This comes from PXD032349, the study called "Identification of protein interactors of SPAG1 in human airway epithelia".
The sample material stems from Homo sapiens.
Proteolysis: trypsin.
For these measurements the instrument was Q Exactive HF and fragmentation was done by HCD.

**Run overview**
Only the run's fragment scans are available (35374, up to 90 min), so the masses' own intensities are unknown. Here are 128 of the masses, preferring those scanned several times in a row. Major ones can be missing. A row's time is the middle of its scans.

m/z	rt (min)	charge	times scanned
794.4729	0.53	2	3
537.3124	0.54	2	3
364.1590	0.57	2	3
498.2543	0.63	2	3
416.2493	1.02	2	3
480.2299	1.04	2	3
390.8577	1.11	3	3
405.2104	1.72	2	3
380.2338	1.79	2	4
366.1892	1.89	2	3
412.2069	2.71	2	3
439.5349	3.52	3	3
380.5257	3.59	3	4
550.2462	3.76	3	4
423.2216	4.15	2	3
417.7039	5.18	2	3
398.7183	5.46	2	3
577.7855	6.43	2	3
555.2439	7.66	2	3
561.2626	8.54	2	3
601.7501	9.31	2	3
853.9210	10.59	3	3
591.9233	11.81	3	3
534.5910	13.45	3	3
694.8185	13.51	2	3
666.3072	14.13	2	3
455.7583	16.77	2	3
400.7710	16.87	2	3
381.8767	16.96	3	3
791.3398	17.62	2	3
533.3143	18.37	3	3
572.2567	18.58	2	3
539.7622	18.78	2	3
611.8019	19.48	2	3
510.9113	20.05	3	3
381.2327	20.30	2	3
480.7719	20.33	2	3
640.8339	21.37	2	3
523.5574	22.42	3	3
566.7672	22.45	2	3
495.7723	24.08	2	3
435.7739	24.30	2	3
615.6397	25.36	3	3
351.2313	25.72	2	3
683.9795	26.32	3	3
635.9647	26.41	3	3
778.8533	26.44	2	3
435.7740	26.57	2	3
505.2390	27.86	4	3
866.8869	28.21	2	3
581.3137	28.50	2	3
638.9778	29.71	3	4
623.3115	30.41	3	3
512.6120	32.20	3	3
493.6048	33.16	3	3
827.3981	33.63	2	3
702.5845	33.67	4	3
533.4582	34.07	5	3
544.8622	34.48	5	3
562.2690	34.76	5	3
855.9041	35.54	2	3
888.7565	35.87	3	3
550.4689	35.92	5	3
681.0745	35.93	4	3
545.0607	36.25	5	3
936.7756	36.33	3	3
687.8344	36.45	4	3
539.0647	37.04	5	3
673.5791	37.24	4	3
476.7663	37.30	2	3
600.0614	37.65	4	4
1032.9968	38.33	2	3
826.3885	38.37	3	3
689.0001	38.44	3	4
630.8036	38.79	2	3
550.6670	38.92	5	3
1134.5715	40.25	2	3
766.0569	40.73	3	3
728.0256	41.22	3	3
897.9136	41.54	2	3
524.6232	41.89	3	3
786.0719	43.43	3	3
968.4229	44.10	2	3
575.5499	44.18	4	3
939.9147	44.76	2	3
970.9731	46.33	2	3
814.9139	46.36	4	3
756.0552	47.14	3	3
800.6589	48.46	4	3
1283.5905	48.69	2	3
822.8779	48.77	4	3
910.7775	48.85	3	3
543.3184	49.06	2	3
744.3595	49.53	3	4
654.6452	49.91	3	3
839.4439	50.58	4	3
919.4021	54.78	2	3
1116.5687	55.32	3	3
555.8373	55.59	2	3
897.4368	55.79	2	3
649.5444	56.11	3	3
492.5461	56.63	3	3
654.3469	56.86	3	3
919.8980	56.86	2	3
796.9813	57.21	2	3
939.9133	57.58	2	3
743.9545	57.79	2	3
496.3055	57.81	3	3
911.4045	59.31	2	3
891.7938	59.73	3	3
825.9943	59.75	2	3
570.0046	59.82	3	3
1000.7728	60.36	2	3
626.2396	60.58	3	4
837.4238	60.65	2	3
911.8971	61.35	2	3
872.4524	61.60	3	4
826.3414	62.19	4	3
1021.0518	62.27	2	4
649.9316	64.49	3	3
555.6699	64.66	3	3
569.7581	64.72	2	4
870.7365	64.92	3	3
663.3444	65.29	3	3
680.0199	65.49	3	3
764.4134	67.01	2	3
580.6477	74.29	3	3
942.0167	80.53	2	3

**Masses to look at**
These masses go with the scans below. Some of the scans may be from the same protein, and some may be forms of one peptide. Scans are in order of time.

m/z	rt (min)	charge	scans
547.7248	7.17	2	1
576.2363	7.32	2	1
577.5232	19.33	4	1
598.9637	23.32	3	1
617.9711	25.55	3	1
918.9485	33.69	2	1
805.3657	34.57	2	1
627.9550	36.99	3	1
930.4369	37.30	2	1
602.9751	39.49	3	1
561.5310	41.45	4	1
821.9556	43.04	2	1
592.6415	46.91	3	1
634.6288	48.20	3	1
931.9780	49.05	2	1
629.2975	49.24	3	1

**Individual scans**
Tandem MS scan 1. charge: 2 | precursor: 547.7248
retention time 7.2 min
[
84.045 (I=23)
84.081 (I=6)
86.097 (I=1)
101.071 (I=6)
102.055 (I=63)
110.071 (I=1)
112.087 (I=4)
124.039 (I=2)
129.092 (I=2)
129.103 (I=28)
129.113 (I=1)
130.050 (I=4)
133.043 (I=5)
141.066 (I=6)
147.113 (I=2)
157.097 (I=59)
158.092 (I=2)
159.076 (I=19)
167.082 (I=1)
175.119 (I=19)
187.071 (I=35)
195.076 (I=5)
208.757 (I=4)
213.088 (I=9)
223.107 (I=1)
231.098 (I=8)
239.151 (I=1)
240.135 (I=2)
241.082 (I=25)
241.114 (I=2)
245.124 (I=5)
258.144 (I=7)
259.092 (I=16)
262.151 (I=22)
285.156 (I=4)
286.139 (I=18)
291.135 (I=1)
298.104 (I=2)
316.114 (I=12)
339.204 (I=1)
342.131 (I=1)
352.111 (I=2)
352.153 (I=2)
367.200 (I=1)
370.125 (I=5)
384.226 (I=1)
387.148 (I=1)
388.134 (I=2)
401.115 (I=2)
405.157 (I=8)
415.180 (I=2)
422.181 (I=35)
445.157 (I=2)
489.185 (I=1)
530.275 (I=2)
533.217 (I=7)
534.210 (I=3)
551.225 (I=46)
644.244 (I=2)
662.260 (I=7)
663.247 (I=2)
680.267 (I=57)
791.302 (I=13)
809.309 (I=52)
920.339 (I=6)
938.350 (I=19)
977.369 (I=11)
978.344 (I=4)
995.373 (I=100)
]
Likeliest peptide: VGEEEEC[Carbamidomethyl]SR, probability 99%
Labelled peaks:
  84.045 immonium E-H2O
  102.055 immonium E
  112.087 immonium R-NH3
  129.103 a2
  129.113 immonium R
  133.043 immonium C(cam)
  157.097 b2
  158.092 y1-NH3
  159.076 int GE-CO
  175.119 y1
  187.071 int GE
  231.098 int EE-CO
  241.082 int EE-H2O
  245.124 y2-NH3
  258.144 a3
  259.092 int EE
  262.151 y2
  286.139 b3
  298.104 int GEE-H2O
  316.114 int GEE
  370.125 int EEE-H2O
  388.134 int EEE
  405.157 y6++
  415.180 b4
  422.181 y3
  445.157 int GEEE
  489.185 y8-H2O++
  533.217 y4-H2O
  551.225 y4
  662.260 y5-H2O
  680.267 y5
  791.302 y6-H2O
  809.309 y6
  938.350 y7
  977.369 y8-H2O
  978.344 y8-NH3
  995.373 y8

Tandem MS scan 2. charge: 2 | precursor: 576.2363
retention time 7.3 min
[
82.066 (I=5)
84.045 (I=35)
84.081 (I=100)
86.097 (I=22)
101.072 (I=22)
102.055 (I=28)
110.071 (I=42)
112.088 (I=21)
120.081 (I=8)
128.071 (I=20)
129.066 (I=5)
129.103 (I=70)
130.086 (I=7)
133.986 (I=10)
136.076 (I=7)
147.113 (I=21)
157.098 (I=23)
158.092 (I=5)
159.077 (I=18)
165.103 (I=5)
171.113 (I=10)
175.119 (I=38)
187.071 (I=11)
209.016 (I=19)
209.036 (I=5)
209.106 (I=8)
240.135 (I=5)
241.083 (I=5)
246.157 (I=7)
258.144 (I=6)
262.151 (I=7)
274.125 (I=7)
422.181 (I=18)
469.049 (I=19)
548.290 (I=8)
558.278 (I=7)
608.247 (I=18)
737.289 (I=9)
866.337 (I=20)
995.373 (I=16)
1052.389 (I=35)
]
Relative to scan 1, the neutral mass is about 57.02 Da heavier. Shared peaks include scan 1's b2, y1, y2 and y3. Moved by the same mass: scan 1's y4 to 608.247, y5 to 737.289, y6 to 866.337, y7 to 995.373, y8 to 1052.389.
Likeliest peptide: VGEEEE[Carbamidomethyl]C[Carbamidomethyl]SR, probability 75%; none of these, probability 25%
Labelled peaks:
  84.045 immonium E-H2O
  102.055 immonium E
  112.088 immonium R-NH3
  129.103 a2
  157.098 b2
  158.092 y1-NH3
  175.119 y1
  258.144 a3
  262.151 y2
  422.181 y3
  608.247 y4
  737.289 y5
  866.337 y6
  995.373 y7
  1052.389 y8

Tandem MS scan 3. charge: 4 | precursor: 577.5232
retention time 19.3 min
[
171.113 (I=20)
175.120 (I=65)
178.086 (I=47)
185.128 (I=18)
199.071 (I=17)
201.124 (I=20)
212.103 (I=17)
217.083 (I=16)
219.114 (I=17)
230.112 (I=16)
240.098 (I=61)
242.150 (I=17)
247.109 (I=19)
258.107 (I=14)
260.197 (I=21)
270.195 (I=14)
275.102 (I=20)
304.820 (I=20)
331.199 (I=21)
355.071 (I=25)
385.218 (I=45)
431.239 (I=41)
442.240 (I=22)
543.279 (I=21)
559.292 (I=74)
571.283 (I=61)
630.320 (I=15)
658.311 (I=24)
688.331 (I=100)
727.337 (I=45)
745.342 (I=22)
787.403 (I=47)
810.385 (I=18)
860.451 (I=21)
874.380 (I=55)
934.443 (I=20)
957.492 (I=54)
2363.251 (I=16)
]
Likeliest peptide: RLDGESSELQEQM[Oxidation]VEQQQR selected as M+1, probability 99%
Labelled peaks:
  175.120 y1
  199.071 int ES-H2O
  217.083 int ES
  219.114 int M[Oxidation]V-CO
  230.112 int QE-CO
  240.098 int QE-H2O
  242.150 int LQ
  247.109 int M[Oxidation]V
  258.107 int QE
  270.195 b2
  385.218 b3
  431.239 y3
  442.240 b4
  559.292 y4
  571.283 b5
  630.320 a6
  658.311 b6
  688.331 y5
  727.337 b7-H2O
  745.342 b7
  787.403 y6
  874.380 b8
  934.443 y7

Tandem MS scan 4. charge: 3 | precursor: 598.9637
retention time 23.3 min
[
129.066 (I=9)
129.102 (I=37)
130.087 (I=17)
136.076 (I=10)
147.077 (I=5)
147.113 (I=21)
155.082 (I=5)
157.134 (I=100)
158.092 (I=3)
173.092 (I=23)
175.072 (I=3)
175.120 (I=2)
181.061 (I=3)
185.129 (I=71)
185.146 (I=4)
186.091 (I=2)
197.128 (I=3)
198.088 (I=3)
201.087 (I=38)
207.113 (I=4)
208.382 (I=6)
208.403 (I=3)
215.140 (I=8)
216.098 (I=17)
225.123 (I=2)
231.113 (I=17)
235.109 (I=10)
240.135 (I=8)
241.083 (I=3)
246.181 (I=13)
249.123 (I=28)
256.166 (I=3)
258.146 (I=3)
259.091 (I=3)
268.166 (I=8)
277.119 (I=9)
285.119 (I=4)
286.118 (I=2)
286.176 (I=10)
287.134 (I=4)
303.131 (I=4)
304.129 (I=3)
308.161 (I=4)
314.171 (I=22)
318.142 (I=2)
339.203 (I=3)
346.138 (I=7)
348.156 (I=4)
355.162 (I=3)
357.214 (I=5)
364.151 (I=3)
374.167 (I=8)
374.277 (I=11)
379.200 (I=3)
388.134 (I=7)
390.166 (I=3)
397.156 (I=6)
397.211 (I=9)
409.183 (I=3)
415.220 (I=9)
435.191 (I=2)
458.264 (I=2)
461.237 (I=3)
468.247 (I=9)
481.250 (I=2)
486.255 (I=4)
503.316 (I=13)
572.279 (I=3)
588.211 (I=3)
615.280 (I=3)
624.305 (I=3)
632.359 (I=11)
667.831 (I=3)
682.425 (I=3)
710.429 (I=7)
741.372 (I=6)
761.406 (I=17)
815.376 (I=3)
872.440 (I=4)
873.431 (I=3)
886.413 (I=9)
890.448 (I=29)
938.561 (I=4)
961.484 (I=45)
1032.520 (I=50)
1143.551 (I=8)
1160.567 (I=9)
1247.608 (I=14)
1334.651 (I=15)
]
Likeliest peptide: LAEFSSQAAEEEEKVK, probability 99%
Labelled peaks:
  129.102 y1-H2O
  130.087 y1-NH3
  147.077 int SS-CO
  147.113 y1
  157.134 a2
  173.092 int AE-CO
  175.072 int SS
  185.129 b2
  198.088 int SQ-H2O
  201.087 int AE
  207.113 int FS-CO
  216.098 int SQ
  235.109 int FS
  240.135 int EK-H2O
  241.083 int EE-H2O
  246.181 y2
  249.123 int EF-CO
  258.146 int EK
  259.091 int EE
  277.119 int EF
  285.119 int SSQ-H2O
  286.176 a3
  287.134 int SQA
  303.131 int SSQ
  314.171 b3
  339.203 int EKV-H2O
  346.138 int EFS-H2O
  348.156 int AEF
  357.214 int EKV
  364.151 int EFS
  374.167 int SSQA
  374.277 y3
  388.134 int EEE
  435.191 int AEFS
  461.237 b4
  481.250 y8++
  486.255 int EEKV
  503.316 y4
  572.279 y10-NH3++
  624.305 y11++
  632.359 y5
  667.831 y12++
  741.372 y13++
  761.406 y6
  872.440 y7-H2O
  873.431 y7-NH3
  890.448 y7
  961.484 y8
  1032.520 y9
  1143.551 y10-NH3
  1160.567 y10
  1247.608 y11
  1334.651 y12

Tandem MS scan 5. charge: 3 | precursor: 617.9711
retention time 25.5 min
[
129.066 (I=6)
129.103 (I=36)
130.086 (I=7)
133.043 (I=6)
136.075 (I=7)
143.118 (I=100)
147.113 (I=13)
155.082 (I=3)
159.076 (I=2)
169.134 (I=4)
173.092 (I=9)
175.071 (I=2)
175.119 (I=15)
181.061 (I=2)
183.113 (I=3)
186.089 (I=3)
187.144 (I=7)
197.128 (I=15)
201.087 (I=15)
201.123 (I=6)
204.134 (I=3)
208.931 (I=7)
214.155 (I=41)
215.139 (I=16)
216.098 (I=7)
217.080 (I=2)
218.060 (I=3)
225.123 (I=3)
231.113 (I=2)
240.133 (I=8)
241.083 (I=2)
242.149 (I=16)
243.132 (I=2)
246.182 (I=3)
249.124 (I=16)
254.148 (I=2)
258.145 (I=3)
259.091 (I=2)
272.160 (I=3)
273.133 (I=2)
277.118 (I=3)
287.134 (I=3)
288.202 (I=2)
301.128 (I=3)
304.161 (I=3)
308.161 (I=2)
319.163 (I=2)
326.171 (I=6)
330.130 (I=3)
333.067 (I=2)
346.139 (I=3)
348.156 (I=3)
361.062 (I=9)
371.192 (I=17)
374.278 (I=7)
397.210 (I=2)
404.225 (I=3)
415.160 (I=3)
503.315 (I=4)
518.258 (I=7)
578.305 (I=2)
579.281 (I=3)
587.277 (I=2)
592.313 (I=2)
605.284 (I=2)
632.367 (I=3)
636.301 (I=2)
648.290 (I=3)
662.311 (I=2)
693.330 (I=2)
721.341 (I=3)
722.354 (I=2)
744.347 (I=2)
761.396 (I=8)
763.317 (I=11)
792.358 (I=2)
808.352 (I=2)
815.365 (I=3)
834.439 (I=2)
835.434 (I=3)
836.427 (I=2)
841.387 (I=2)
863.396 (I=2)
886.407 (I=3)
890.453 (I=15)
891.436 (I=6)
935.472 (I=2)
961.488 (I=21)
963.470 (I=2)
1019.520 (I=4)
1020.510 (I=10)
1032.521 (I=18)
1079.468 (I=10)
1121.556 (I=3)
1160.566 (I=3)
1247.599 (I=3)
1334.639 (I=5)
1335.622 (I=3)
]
Relative to scan 4, the neutral mass is about 57.02 Da heavier. The peaks in common include that scan's y5, y6, y7, y8, y9, y10, y11 and y12. Shifted by that mass: scan 4's b2 to 242.149, b3 to 371.192, b4 to 518.258.
Likeliest peptide: [Carbamidomethyl]-LAEFSSQAAEEEEKVK, probability 90%
Labelled peaks:
  129.103 y1-H2O
  130.086 y1-NH3
  143.118 a1
  147.113 y1
  173.092 int AE-CO
  175.071 int SS
  201.087 int AE
  214.155 a2
  216.098 int SQ
  240.133 int EK-H2O
  241.083 int EE-H2O
  242.149 b2
  246.182 y2
  249.124 int EF-CO
  258.145 int EK
  259.091 int EE
  277.118 int EF
  287.134 int SQA
  330.130 int AEE
  348.156 int AEF
  371.192 b3
  374.278 y3
  503.315 y4
  518.258 b4
  587.277 b5-H2O
  605.284 b5
  632.367 y5
  761.396 y6
  841.387 y15++
  890.453 y7
  891.436 b8
  961.488 y8
  1032.521 y9
  1160.566 y10
  1247.599 y11
  1334.639 y12

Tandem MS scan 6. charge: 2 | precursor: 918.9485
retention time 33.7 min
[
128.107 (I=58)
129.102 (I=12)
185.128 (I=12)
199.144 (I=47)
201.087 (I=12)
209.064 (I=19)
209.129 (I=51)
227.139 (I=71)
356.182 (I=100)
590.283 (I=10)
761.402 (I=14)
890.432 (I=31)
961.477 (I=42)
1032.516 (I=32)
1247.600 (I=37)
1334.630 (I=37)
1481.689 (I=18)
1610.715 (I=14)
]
Relative to scan 5, this peptide measures about 15.01 Da lighter. The peaks in common include scan 5's y6, y8, y9, y11 and y12. Shifted by that mass: that scan's b2 to 227.139, b3 to 356.182, b5 to 590.283.
Likeliest peptide: [Acetyl]-LAEFSSQAAEEEEKVK, probability 85%; none of these, probability 15%
Labelled peaks:
  128.107 a1
  129.102 y1-H2O
  199.144 a2
  201.087 int AE
  209.129 b2-H2O
  227.139 b2
  356.182 b3
  590.283 b5
  761.402 y6
  890.432 y7
  961.477 y8
  1032.516 y9
  1247.600 y11
  1334.630 y12
  1481.689 y13
  1610.715 y14

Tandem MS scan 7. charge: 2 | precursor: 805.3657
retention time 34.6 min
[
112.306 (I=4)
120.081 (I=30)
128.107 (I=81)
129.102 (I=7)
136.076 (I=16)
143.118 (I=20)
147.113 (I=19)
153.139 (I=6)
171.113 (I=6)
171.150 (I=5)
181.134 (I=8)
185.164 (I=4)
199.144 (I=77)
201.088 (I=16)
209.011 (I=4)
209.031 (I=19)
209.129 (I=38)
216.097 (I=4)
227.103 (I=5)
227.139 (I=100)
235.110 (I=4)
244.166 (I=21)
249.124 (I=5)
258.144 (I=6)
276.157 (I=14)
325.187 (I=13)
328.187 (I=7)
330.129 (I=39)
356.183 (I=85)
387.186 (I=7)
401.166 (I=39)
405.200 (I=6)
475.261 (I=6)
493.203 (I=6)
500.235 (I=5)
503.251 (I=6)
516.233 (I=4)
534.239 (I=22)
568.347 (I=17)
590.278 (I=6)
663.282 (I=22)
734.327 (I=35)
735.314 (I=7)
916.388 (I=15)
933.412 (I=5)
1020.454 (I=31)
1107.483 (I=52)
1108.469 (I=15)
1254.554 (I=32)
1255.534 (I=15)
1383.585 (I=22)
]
Relative to scan 6, this peptide measures about 227.17 Da lighter. The peaks in common include scan 6's b2, b3 and b5. Moved by the same mass: scan 6's y6 to 534.239 (y4 here), y7 to 663.282 (y5 here), y8 to 734.327 (y6 here), y11 to 1020.454 (y9 here), y12 to 1107.483 (y10 here).
Likeliest peptide: [Acetyl]-LAEFSSQAAEEEEK, probability 85%; none of these, probability 15%
Labelled peaks:
  120.081 immonium F
  128.107 a1
  129.102 y1-H2O
  147.113 y1
  199.144 a2
  201.088 int AE
  209.129 b2-H2O
  216.097 int SQ
  227.139 b2
  235.110 int FS
  258.144 y2-H2O
  276.157 y2
  328.187 a3
  330.129 int AEE
  356.183 b3
  387.186 y3-H2O
  401.166 int AAEE
  405.200 y3
  503.251 b4
  516.233 y4-H2O
  534.239 y4
  590.278 b5
  663.282 y5
  734.327 y6
  916.388 y8-NH3
  933.412 y8
  1020.454 y9
  1107.483 y10
  1254.554 y11
  1383.585 y12

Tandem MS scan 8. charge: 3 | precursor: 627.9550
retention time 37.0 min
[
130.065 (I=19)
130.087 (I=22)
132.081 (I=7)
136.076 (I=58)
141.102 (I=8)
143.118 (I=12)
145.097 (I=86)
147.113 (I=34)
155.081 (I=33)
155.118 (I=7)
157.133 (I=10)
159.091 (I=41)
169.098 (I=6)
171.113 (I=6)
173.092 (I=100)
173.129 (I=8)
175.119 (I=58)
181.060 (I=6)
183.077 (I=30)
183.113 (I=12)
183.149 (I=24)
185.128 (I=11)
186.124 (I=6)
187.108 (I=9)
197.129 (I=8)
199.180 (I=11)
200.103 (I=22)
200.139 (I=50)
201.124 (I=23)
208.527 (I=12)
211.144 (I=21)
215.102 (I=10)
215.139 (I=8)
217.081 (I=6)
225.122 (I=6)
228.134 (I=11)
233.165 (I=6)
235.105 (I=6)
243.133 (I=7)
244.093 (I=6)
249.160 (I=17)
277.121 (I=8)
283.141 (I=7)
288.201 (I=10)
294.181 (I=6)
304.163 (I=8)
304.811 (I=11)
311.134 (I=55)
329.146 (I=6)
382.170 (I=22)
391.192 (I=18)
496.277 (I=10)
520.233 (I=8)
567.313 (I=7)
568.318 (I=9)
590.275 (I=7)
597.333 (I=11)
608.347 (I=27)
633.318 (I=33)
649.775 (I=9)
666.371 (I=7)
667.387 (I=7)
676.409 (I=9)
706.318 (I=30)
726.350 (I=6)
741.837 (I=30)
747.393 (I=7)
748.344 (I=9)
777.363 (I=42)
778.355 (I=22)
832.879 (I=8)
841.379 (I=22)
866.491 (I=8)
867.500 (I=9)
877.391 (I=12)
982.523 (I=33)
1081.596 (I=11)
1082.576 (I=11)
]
Likeliest peptide: EAQAALAEAQEDLESER with a sodium ion in place of a proton (+21.982 Da) (unlocalised), probability 90%
Labelled peaks:
  173.092 a2
  175.119 y1
  183.077 b2-H2O
  304.163 y2
  311.134 b3-H2O
  329.146 b3
  382.170 b4-H2O
  391.192 y3
  520.233 y4
  633.318 y5
  649.775 y11++
  706.318 y12++
  741.837 y13++
  748.344 y6
  777.363 y14++
  832.879 y15-NH3++
  841.379 y15++
  877.391 b9

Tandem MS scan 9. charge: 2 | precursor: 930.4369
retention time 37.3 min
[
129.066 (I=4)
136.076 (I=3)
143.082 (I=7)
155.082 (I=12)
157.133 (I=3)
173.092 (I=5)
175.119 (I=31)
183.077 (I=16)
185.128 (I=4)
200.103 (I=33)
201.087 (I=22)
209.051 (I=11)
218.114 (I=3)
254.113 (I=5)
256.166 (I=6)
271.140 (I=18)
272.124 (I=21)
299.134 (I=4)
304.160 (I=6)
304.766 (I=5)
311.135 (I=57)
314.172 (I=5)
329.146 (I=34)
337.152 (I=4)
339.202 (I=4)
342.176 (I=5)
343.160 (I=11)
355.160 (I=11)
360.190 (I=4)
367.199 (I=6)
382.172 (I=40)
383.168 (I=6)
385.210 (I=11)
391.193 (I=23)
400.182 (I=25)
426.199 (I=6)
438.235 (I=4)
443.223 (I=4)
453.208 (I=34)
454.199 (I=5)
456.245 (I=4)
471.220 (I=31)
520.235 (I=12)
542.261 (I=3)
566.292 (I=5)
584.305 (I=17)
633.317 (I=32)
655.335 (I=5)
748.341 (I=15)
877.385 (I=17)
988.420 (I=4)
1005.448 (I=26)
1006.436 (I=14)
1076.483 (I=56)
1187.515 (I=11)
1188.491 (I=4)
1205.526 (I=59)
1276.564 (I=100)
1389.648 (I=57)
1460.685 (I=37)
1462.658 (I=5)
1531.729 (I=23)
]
Compared with scan 8, the neutral mass is about 21.98 Da lighter. Recurring here: that scan's b3, y1, y2, y3, y4, y5 and y6.
Likeliest peptide: EAQAALAEAQEDLESER, probability 99%
Labelled peaks:
  143.082 int AA
  157.133 int AL-CO
  173.092 a2
  175.119 y1
  183.077 b2-H2O
  185.128 int AL
  200.103 int AQ
  201.087 b2
  254.113 int AEA-H2O
  256.166 int AAL
  271.140 int AQA
  272.124 int AEA
  304.160 y2
  311.135 b3-H2O
  314.172 int LAE
  329.146 b3
  342.176 int AQAA
  382.172 b4-H2O
  385.210 int ALAE
  391.193 y3
  400.182 b4
  443.223 a5
  453.208 b5-H2O
  471.220 b5
  520.235 y4
  566.292 b6-H2O
  584.305 b6
  633.317 y5
  655.335 b7
  748.341 y6
  877.385 y7
  988.420 y8-NH3
  1005.448 y8
  1076.483 y9
  1187.515 y10-H2O
  1188.491 y10-NH3
  1205.526 y10
  1276.564 y11
  1389.648 y12
  1460.685 y13
  1531.729 y14

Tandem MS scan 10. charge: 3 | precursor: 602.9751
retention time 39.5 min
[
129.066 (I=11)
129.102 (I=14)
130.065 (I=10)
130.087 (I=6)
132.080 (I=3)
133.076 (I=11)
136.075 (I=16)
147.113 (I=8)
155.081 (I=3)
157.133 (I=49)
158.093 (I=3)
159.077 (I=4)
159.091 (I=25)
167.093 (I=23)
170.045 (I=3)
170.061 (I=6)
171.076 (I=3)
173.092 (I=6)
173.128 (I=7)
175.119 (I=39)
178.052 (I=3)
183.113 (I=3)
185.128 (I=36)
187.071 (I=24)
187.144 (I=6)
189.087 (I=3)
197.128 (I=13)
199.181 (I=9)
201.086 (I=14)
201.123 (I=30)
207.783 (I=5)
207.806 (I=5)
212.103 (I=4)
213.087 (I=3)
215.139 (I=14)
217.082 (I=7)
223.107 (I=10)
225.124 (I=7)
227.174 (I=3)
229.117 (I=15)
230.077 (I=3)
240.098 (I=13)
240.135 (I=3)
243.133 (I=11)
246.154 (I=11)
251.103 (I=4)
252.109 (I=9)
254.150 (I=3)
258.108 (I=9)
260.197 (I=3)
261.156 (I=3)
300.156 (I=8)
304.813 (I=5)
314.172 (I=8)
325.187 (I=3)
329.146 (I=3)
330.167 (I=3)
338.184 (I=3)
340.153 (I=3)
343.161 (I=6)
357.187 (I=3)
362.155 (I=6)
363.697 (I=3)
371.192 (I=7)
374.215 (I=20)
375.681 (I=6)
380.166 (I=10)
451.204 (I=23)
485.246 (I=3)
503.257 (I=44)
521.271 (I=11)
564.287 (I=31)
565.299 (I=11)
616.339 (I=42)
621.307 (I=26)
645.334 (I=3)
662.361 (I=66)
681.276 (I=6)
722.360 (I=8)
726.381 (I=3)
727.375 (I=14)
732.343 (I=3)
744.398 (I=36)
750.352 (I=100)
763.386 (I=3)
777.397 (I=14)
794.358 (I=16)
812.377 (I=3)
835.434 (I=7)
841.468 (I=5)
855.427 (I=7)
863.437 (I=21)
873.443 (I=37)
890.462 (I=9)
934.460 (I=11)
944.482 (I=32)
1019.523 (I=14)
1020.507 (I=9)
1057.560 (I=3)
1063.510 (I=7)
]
Likeliest peptide: H[Carbamidomethyl]GQALGELAEQLEQAR, probability 50%; [Carbamidomethyl]-HGQALGELAEQLEQAR, probability 25%; none of these, probability 25%
Labelled peaks for the leading candidate:
  157.133 int AL-CO
  158.093 y1-NH3
  159.077 int GE-CO
  167.093 a1
  173.092 int AE-CO
  175.119 y1
  185.128 int AL
  187.071 int GE
  201.086 int AE
  215.139 int EL-CO
  225.124 int EL-H2O
  240.098 int EQ-H2O
  243.133 int EL
  246.154 y2
  252.109 b2
  258.108 int EQ
  300.156 y5-NH3++
  314.172 int ELA
  329.146 int AEQ
  357.187 y3-NH3
  362.155 b3-H2O
  363.697 y6-H2O++
  371.192 int EQL
  374.215 y3
  375.681 b7++
  380.166 b3
  451.204 b4
  485.246 y4-H2O
  503.257 y4
  564.287 b5
  616.339 y5
  621.307 b6
  722.360 a7
  726.381 y6-H2O
  727.375 y6-NH3
  732.343 b7-H2O
  744.398 y6
  750.352 b7
  855.427 y7-H2O
  863.437 b8
  873.443 y7
  934.460 b9
  944.482 y8
  1057.560 y9
  1063.510 b10

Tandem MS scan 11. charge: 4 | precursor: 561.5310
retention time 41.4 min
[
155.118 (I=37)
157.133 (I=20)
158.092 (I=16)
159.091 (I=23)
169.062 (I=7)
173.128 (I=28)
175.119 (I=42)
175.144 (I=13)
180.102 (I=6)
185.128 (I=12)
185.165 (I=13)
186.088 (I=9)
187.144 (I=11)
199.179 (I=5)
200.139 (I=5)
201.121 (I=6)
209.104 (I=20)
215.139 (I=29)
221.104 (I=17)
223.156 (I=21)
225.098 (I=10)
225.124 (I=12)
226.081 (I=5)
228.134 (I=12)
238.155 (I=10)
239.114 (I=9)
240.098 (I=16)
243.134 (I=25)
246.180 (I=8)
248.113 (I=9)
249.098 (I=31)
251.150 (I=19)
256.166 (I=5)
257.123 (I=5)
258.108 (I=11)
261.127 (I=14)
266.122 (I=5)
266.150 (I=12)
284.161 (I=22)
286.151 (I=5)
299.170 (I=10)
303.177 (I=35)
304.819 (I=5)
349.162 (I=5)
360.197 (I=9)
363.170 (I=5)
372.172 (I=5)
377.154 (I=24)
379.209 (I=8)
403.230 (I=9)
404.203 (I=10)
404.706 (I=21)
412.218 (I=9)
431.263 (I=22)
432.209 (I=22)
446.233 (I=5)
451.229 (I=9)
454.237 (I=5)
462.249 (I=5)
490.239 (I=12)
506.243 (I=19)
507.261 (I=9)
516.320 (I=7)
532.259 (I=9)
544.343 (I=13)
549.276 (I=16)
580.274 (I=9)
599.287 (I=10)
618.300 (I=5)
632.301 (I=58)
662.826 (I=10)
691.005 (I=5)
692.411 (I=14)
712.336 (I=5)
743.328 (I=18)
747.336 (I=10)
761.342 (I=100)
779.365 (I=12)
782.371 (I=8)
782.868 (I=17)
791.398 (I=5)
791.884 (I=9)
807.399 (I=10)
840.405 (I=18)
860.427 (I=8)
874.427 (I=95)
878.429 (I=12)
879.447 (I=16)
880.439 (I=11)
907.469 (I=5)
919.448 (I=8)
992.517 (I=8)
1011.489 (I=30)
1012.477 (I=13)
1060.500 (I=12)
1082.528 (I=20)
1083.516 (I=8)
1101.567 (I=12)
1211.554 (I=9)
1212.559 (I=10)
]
Likeliest peptide: [Acetyl]-LQQHIQELEAHLEAEEGAR, probability 90%
Labelled peaks:
  158.092 y1-NH3
  175.119 y1
  240.098 int EGA-H2O
  256.166 a2
  258.108 int EGA
  266.150 b2-H2O
  284.161 b2
  286.151 y3-NH3
  303.177 y3
  372.172 y7-H2O++
  379.209 int QHI
  412.218 b3
  451.229 b7-H2O++
  506.243 y9++
  532.259 b4-NH3
  549.276 b4
  632.301 y6
  662.826 y12++
  743.328 y7-H2O
  761.342 y7
  782.371 y14-H2O++
  782.868 y14-NH3++
  874.427 y8
  919.448 b7
  1011.489 y9
  1082.528 y10
  1211.554 y11
  1212.559 y11 isotope

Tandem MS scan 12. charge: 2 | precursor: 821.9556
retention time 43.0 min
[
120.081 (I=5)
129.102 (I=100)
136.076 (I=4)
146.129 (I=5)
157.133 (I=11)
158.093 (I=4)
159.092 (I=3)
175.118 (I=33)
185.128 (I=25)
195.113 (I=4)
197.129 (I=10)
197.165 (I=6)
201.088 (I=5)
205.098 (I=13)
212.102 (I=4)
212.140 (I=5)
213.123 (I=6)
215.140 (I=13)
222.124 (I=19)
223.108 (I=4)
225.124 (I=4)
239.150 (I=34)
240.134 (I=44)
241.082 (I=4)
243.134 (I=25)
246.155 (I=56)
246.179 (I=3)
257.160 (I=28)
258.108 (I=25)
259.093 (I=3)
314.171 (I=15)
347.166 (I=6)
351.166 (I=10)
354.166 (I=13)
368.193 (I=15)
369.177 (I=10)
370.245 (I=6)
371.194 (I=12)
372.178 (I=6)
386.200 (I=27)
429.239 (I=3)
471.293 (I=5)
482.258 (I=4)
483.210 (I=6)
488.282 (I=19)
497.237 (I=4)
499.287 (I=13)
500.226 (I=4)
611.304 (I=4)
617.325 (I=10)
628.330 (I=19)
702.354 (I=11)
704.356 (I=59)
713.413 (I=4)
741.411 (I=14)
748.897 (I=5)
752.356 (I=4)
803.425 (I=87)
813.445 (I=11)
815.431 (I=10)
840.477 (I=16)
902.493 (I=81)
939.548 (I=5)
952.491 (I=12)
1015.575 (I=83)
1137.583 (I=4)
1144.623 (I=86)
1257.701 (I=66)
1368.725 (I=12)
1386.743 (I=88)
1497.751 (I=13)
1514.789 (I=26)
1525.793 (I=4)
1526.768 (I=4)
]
Likeliest peptide: KQELELVVSELEAR, probability 99%
Labelled peaks:
  158.093 y1-NH3
  175.118 y1
  201.088 int EA
  215.140 int EL-CO
  225.124 int EL-H2O
  239.150 b2-H2O
  240.134 b2-NH3
  243.134 int EL
  246.155 y2
  257.160 b2
  258.108 int QE
  314.171 int LEA
  354.166 int ELE-H2O
  368.193 b3-H2O
  369.177 b3-NH3
  371.194 int QEL
  372.178 int ELE
  386.200 b3
  471.293 a4
  482.258 b4-NH3
  488.282 y4
  499.287 b4
  611.304 b5-NH3
  617.325 y5
  628.330 b5
  704.356 y6
  713.413 a6
  741.411 b6
  748.897 y13-H2O++
  803.425 y7
  813.445 p-NH3++
  840.477 b7
  902.493 y8
  939.548 b8
  1015.575 y9
  1144.623 y10
  1257.701 y11
  1368.725 y12-H2O
  1386.743 y12
  1514.789 y13

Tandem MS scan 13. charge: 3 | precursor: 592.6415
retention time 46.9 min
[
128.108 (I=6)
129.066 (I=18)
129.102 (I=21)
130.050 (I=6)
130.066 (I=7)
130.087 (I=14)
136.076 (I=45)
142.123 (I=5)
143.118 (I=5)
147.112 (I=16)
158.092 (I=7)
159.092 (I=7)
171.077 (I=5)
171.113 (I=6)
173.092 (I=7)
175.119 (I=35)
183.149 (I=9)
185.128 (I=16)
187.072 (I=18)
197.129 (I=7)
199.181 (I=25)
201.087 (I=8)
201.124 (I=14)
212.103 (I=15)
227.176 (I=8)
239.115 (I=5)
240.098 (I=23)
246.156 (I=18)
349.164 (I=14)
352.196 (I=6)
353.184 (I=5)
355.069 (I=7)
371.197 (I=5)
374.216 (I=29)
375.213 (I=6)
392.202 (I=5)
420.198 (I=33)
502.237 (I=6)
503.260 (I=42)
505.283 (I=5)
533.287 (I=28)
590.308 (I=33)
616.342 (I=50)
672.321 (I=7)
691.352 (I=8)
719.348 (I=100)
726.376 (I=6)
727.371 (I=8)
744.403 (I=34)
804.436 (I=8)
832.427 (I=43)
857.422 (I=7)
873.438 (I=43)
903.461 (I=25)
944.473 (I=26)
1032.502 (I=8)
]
Likeliest peptide: [Delta:H(2)C(2)]-HGQALGELAEQLEQAR, probability 85%; none of these, probability 15%
Labelled peaks:
  143.118 int LG-CO
  158.092 y1-NH3
  171.113 int LG
  173.092 int AE-CO
  175.119 y1
  185.128 int AL
  187.072 int GE
  201.087 int AE
  246.156 y2
  349.164 b3
  374.216 y3
  392.202 a4
  420.198 b4
  503.260 y4
  533.287 b5
  590.308 b6
  616.342 y5
  691.352 a7
  719.348 b7
  726.376 y6-H2O
  727.371 y6-NH3
  744.403 y6
  804.436 a8
  832.427 b8
  873.438 y7
  903.461 b9
  944.473 y8
  1032.502 b10

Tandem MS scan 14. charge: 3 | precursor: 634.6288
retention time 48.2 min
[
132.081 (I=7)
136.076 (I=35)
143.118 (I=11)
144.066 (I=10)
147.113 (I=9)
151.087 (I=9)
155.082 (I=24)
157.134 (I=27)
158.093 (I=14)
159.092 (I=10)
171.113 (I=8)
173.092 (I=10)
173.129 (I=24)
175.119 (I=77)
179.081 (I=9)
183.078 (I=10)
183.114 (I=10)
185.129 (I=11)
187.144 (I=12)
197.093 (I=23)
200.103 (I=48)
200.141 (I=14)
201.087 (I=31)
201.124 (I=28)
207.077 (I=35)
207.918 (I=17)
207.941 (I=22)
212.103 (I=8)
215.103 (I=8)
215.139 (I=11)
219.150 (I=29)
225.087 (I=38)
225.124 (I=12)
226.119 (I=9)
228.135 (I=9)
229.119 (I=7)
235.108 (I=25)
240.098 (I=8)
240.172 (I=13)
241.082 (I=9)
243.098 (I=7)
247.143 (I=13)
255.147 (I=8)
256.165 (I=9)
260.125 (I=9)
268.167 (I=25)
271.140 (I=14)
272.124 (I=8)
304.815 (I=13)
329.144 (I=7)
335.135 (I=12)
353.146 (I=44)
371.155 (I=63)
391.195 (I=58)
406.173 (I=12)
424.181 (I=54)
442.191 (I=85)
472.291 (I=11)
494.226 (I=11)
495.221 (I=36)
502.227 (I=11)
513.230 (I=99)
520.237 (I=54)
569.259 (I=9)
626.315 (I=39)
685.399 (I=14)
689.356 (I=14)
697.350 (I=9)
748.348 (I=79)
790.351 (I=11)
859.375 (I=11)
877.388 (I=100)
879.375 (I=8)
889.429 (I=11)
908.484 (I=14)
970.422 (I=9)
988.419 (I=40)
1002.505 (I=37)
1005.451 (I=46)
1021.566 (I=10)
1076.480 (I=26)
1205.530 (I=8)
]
Relative to scan 9, this peptide measures about 42.01 Da heavier. The peaks in common include that scan's y1, y3, y4, y6, y7, y8, y9 and y10. Shifted by that mass: that scan's b2 to 243.098, b3 to 371.155, b4 to 442.191, b5 to 513.230, b6 to 626.315.
Likeliest peptide: [Acetyl]-EAQAALAEAQEDLESER, probability 85%; none of these, probability 15%
Labelled peaks:
  144.066 a1
  157.134 int AL-CO
  158.093 y1-NH3
  173.092 int AE-CO
  175.119 y1
  183.078 int AE-H2O
  185.129 int AL
  200.103 int AQ
  201.087 int AE
  201.124 int DL-CO
  215.103 a2
  225.087 b2-H2O
  229.119 int DL
  243.098 b2
  256.165 int AAL
  271.140 int AQA
  272.124 int AEA
  329.144 int EAQ
  353.146 b3-H2O
  371.155 b3
  391.195 y3
  424.181 b4-H2O
  442.191 b4
  494.226 y8-H2O++
  495.221 b5-H2O
  502.227 y4-H2O
  513.230 b5
  520.237 y4
  626.315 b6
  697.350 b7
  748.348 y6
  859.375 y7-H2O
  877.388 y7
  988.419 y8-NH3
  1005.451 y8
  1076.480 y9
  1205.530 y10

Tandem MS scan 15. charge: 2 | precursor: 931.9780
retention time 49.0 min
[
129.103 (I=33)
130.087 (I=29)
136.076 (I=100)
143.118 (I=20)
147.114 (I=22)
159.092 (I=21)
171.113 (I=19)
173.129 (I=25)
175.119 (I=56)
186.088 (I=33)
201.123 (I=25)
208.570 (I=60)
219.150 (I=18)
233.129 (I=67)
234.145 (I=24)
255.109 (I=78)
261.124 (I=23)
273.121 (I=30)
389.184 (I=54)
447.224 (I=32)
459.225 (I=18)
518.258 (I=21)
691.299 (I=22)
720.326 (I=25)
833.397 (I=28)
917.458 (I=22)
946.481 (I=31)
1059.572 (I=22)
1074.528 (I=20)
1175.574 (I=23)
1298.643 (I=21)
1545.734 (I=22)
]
Likeliest peptide: [Acetyl]-KFEEDLLLLEDQNSK, probability 85%; none of these, probability 15%
Labelled peaks:
  129.103 y1-H2O
  130.087 y1-NH3
  143.118 a1
  147.114 y1
  171.113 b1
  234.145 y2
  447.224 b3
  459.225 y4-NH3
  691.299 b5
  720.326 y6
  833.397 y7
  917.458 b7
  946.481 y8
  1059.572 y9
  1545.734 y13

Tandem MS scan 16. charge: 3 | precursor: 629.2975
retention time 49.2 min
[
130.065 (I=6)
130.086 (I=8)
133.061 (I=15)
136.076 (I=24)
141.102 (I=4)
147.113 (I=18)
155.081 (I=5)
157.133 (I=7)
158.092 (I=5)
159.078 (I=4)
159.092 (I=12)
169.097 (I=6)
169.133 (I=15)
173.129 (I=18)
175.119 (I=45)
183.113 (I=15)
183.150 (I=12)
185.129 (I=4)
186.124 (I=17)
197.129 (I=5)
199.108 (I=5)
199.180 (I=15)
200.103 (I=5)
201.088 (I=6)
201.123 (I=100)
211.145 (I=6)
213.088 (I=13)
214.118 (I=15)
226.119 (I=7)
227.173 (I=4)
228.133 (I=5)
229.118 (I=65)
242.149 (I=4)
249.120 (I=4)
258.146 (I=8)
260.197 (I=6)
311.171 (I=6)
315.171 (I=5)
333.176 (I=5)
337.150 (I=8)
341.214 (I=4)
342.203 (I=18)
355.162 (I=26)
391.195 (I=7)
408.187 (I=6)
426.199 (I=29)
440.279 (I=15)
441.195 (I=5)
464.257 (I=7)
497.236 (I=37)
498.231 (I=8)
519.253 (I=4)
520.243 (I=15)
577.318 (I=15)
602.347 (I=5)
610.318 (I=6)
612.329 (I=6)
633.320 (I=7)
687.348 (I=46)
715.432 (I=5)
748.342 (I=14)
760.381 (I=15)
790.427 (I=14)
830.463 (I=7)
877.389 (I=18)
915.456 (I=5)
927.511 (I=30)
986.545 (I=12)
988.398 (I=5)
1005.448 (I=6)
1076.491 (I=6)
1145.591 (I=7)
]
Relative to scan 9, this peptide measures about 26.01 Da heavier. Recurring here: that scan's y1, y3, y5, y6, y7, y8 and y9. Shifted by that mass: that scan's b3 to 355.162, b4 to 426.199, b5 to 497.236, b6 to 610.318.
Likeliest peptide: [Delta:H(2)C(2)]-EAQAALAEAQEDLESER, probability 80%; none of these, probability 20%
Labelled peaks:
  158.092 y1-NH3
  175.119 y1
  199.108 a2
  337.150 b3-H2O
  355.162 b3
  391.195 y3
  408.187 b4-H2O
  426.199 b4
  497.236 b5
  610.318 b6
  633.320 y5
  748.342 y6
  877.389 y7
  1005.448 y8
  1076.491 y9

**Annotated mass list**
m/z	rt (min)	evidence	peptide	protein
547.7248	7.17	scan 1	VGEEEEC[Carbamidomethyl]SR	MYH14
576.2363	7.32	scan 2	VGEEEE[Carbamidomethyl]C[Carbamidomethyl]SR (uncertain)	MYH14, if the peptide is right
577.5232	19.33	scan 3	RLDGESSELQEQM[Oxidation]VEQQQR selected as M+1	MYH14
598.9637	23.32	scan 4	LAEFSSQAAEEEEKVK	MYH14
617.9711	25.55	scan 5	[Carbamidomethyl]-LAEFSSQAAEEEEKVK	MYH14
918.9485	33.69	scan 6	[Acetyl]-LAEFSSQAAEEEEKVK	MYH14
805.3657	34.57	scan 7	[Acetyl]-LAEFSSQAAEEEEK	MYH14
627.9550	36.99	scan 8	EAQAALAEAQEDLESER, carrying a sodium ion in place of a proton (+21.982 Da) at an undetermined site	MYH14
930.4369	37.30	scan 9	EAQAALAEAQEDLESER	MYH14
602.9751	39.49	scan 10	H[Carbamidomethyl]GQALGELAEQLEQAR (only a guess)	MYH14, if the peptide is right
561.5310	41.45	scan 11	[Acetyl]-LQQHIQELEAHLEAEEGAR	MYH14
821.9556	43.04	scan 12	KQELELVVSELEAR	MYH14
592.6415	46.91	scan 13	[Delta:H(2)C(2)]-HGQALGELAEQLEQAR	MYH14
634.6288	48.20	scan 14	[Acetyl]-EAQAALAEAQEDLESER	MYH14
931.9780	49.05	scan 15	[Acetyl]-KFEEDLLLLEDQNSK	MYH14
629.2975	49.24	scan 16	[Delta:H(2)C(2)]-EAQAALAEAQEDLESER (uncertain)	MYH14, if the peptide is right

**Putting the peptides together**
- Scans 1, 3, 4, 5, 6, 7, 8, 9, 11, 12, 13, 14 and 15: 9 peptides of Myosin-14 (MYH14, Q7Z406). These scans cover residues 934-956, 965-983, 999-1013, 1025-1040, 1076-1094, 1132-1148 and 1218-1233 of its 1995 residues. Scans 2, 10 and 16 may belong here too.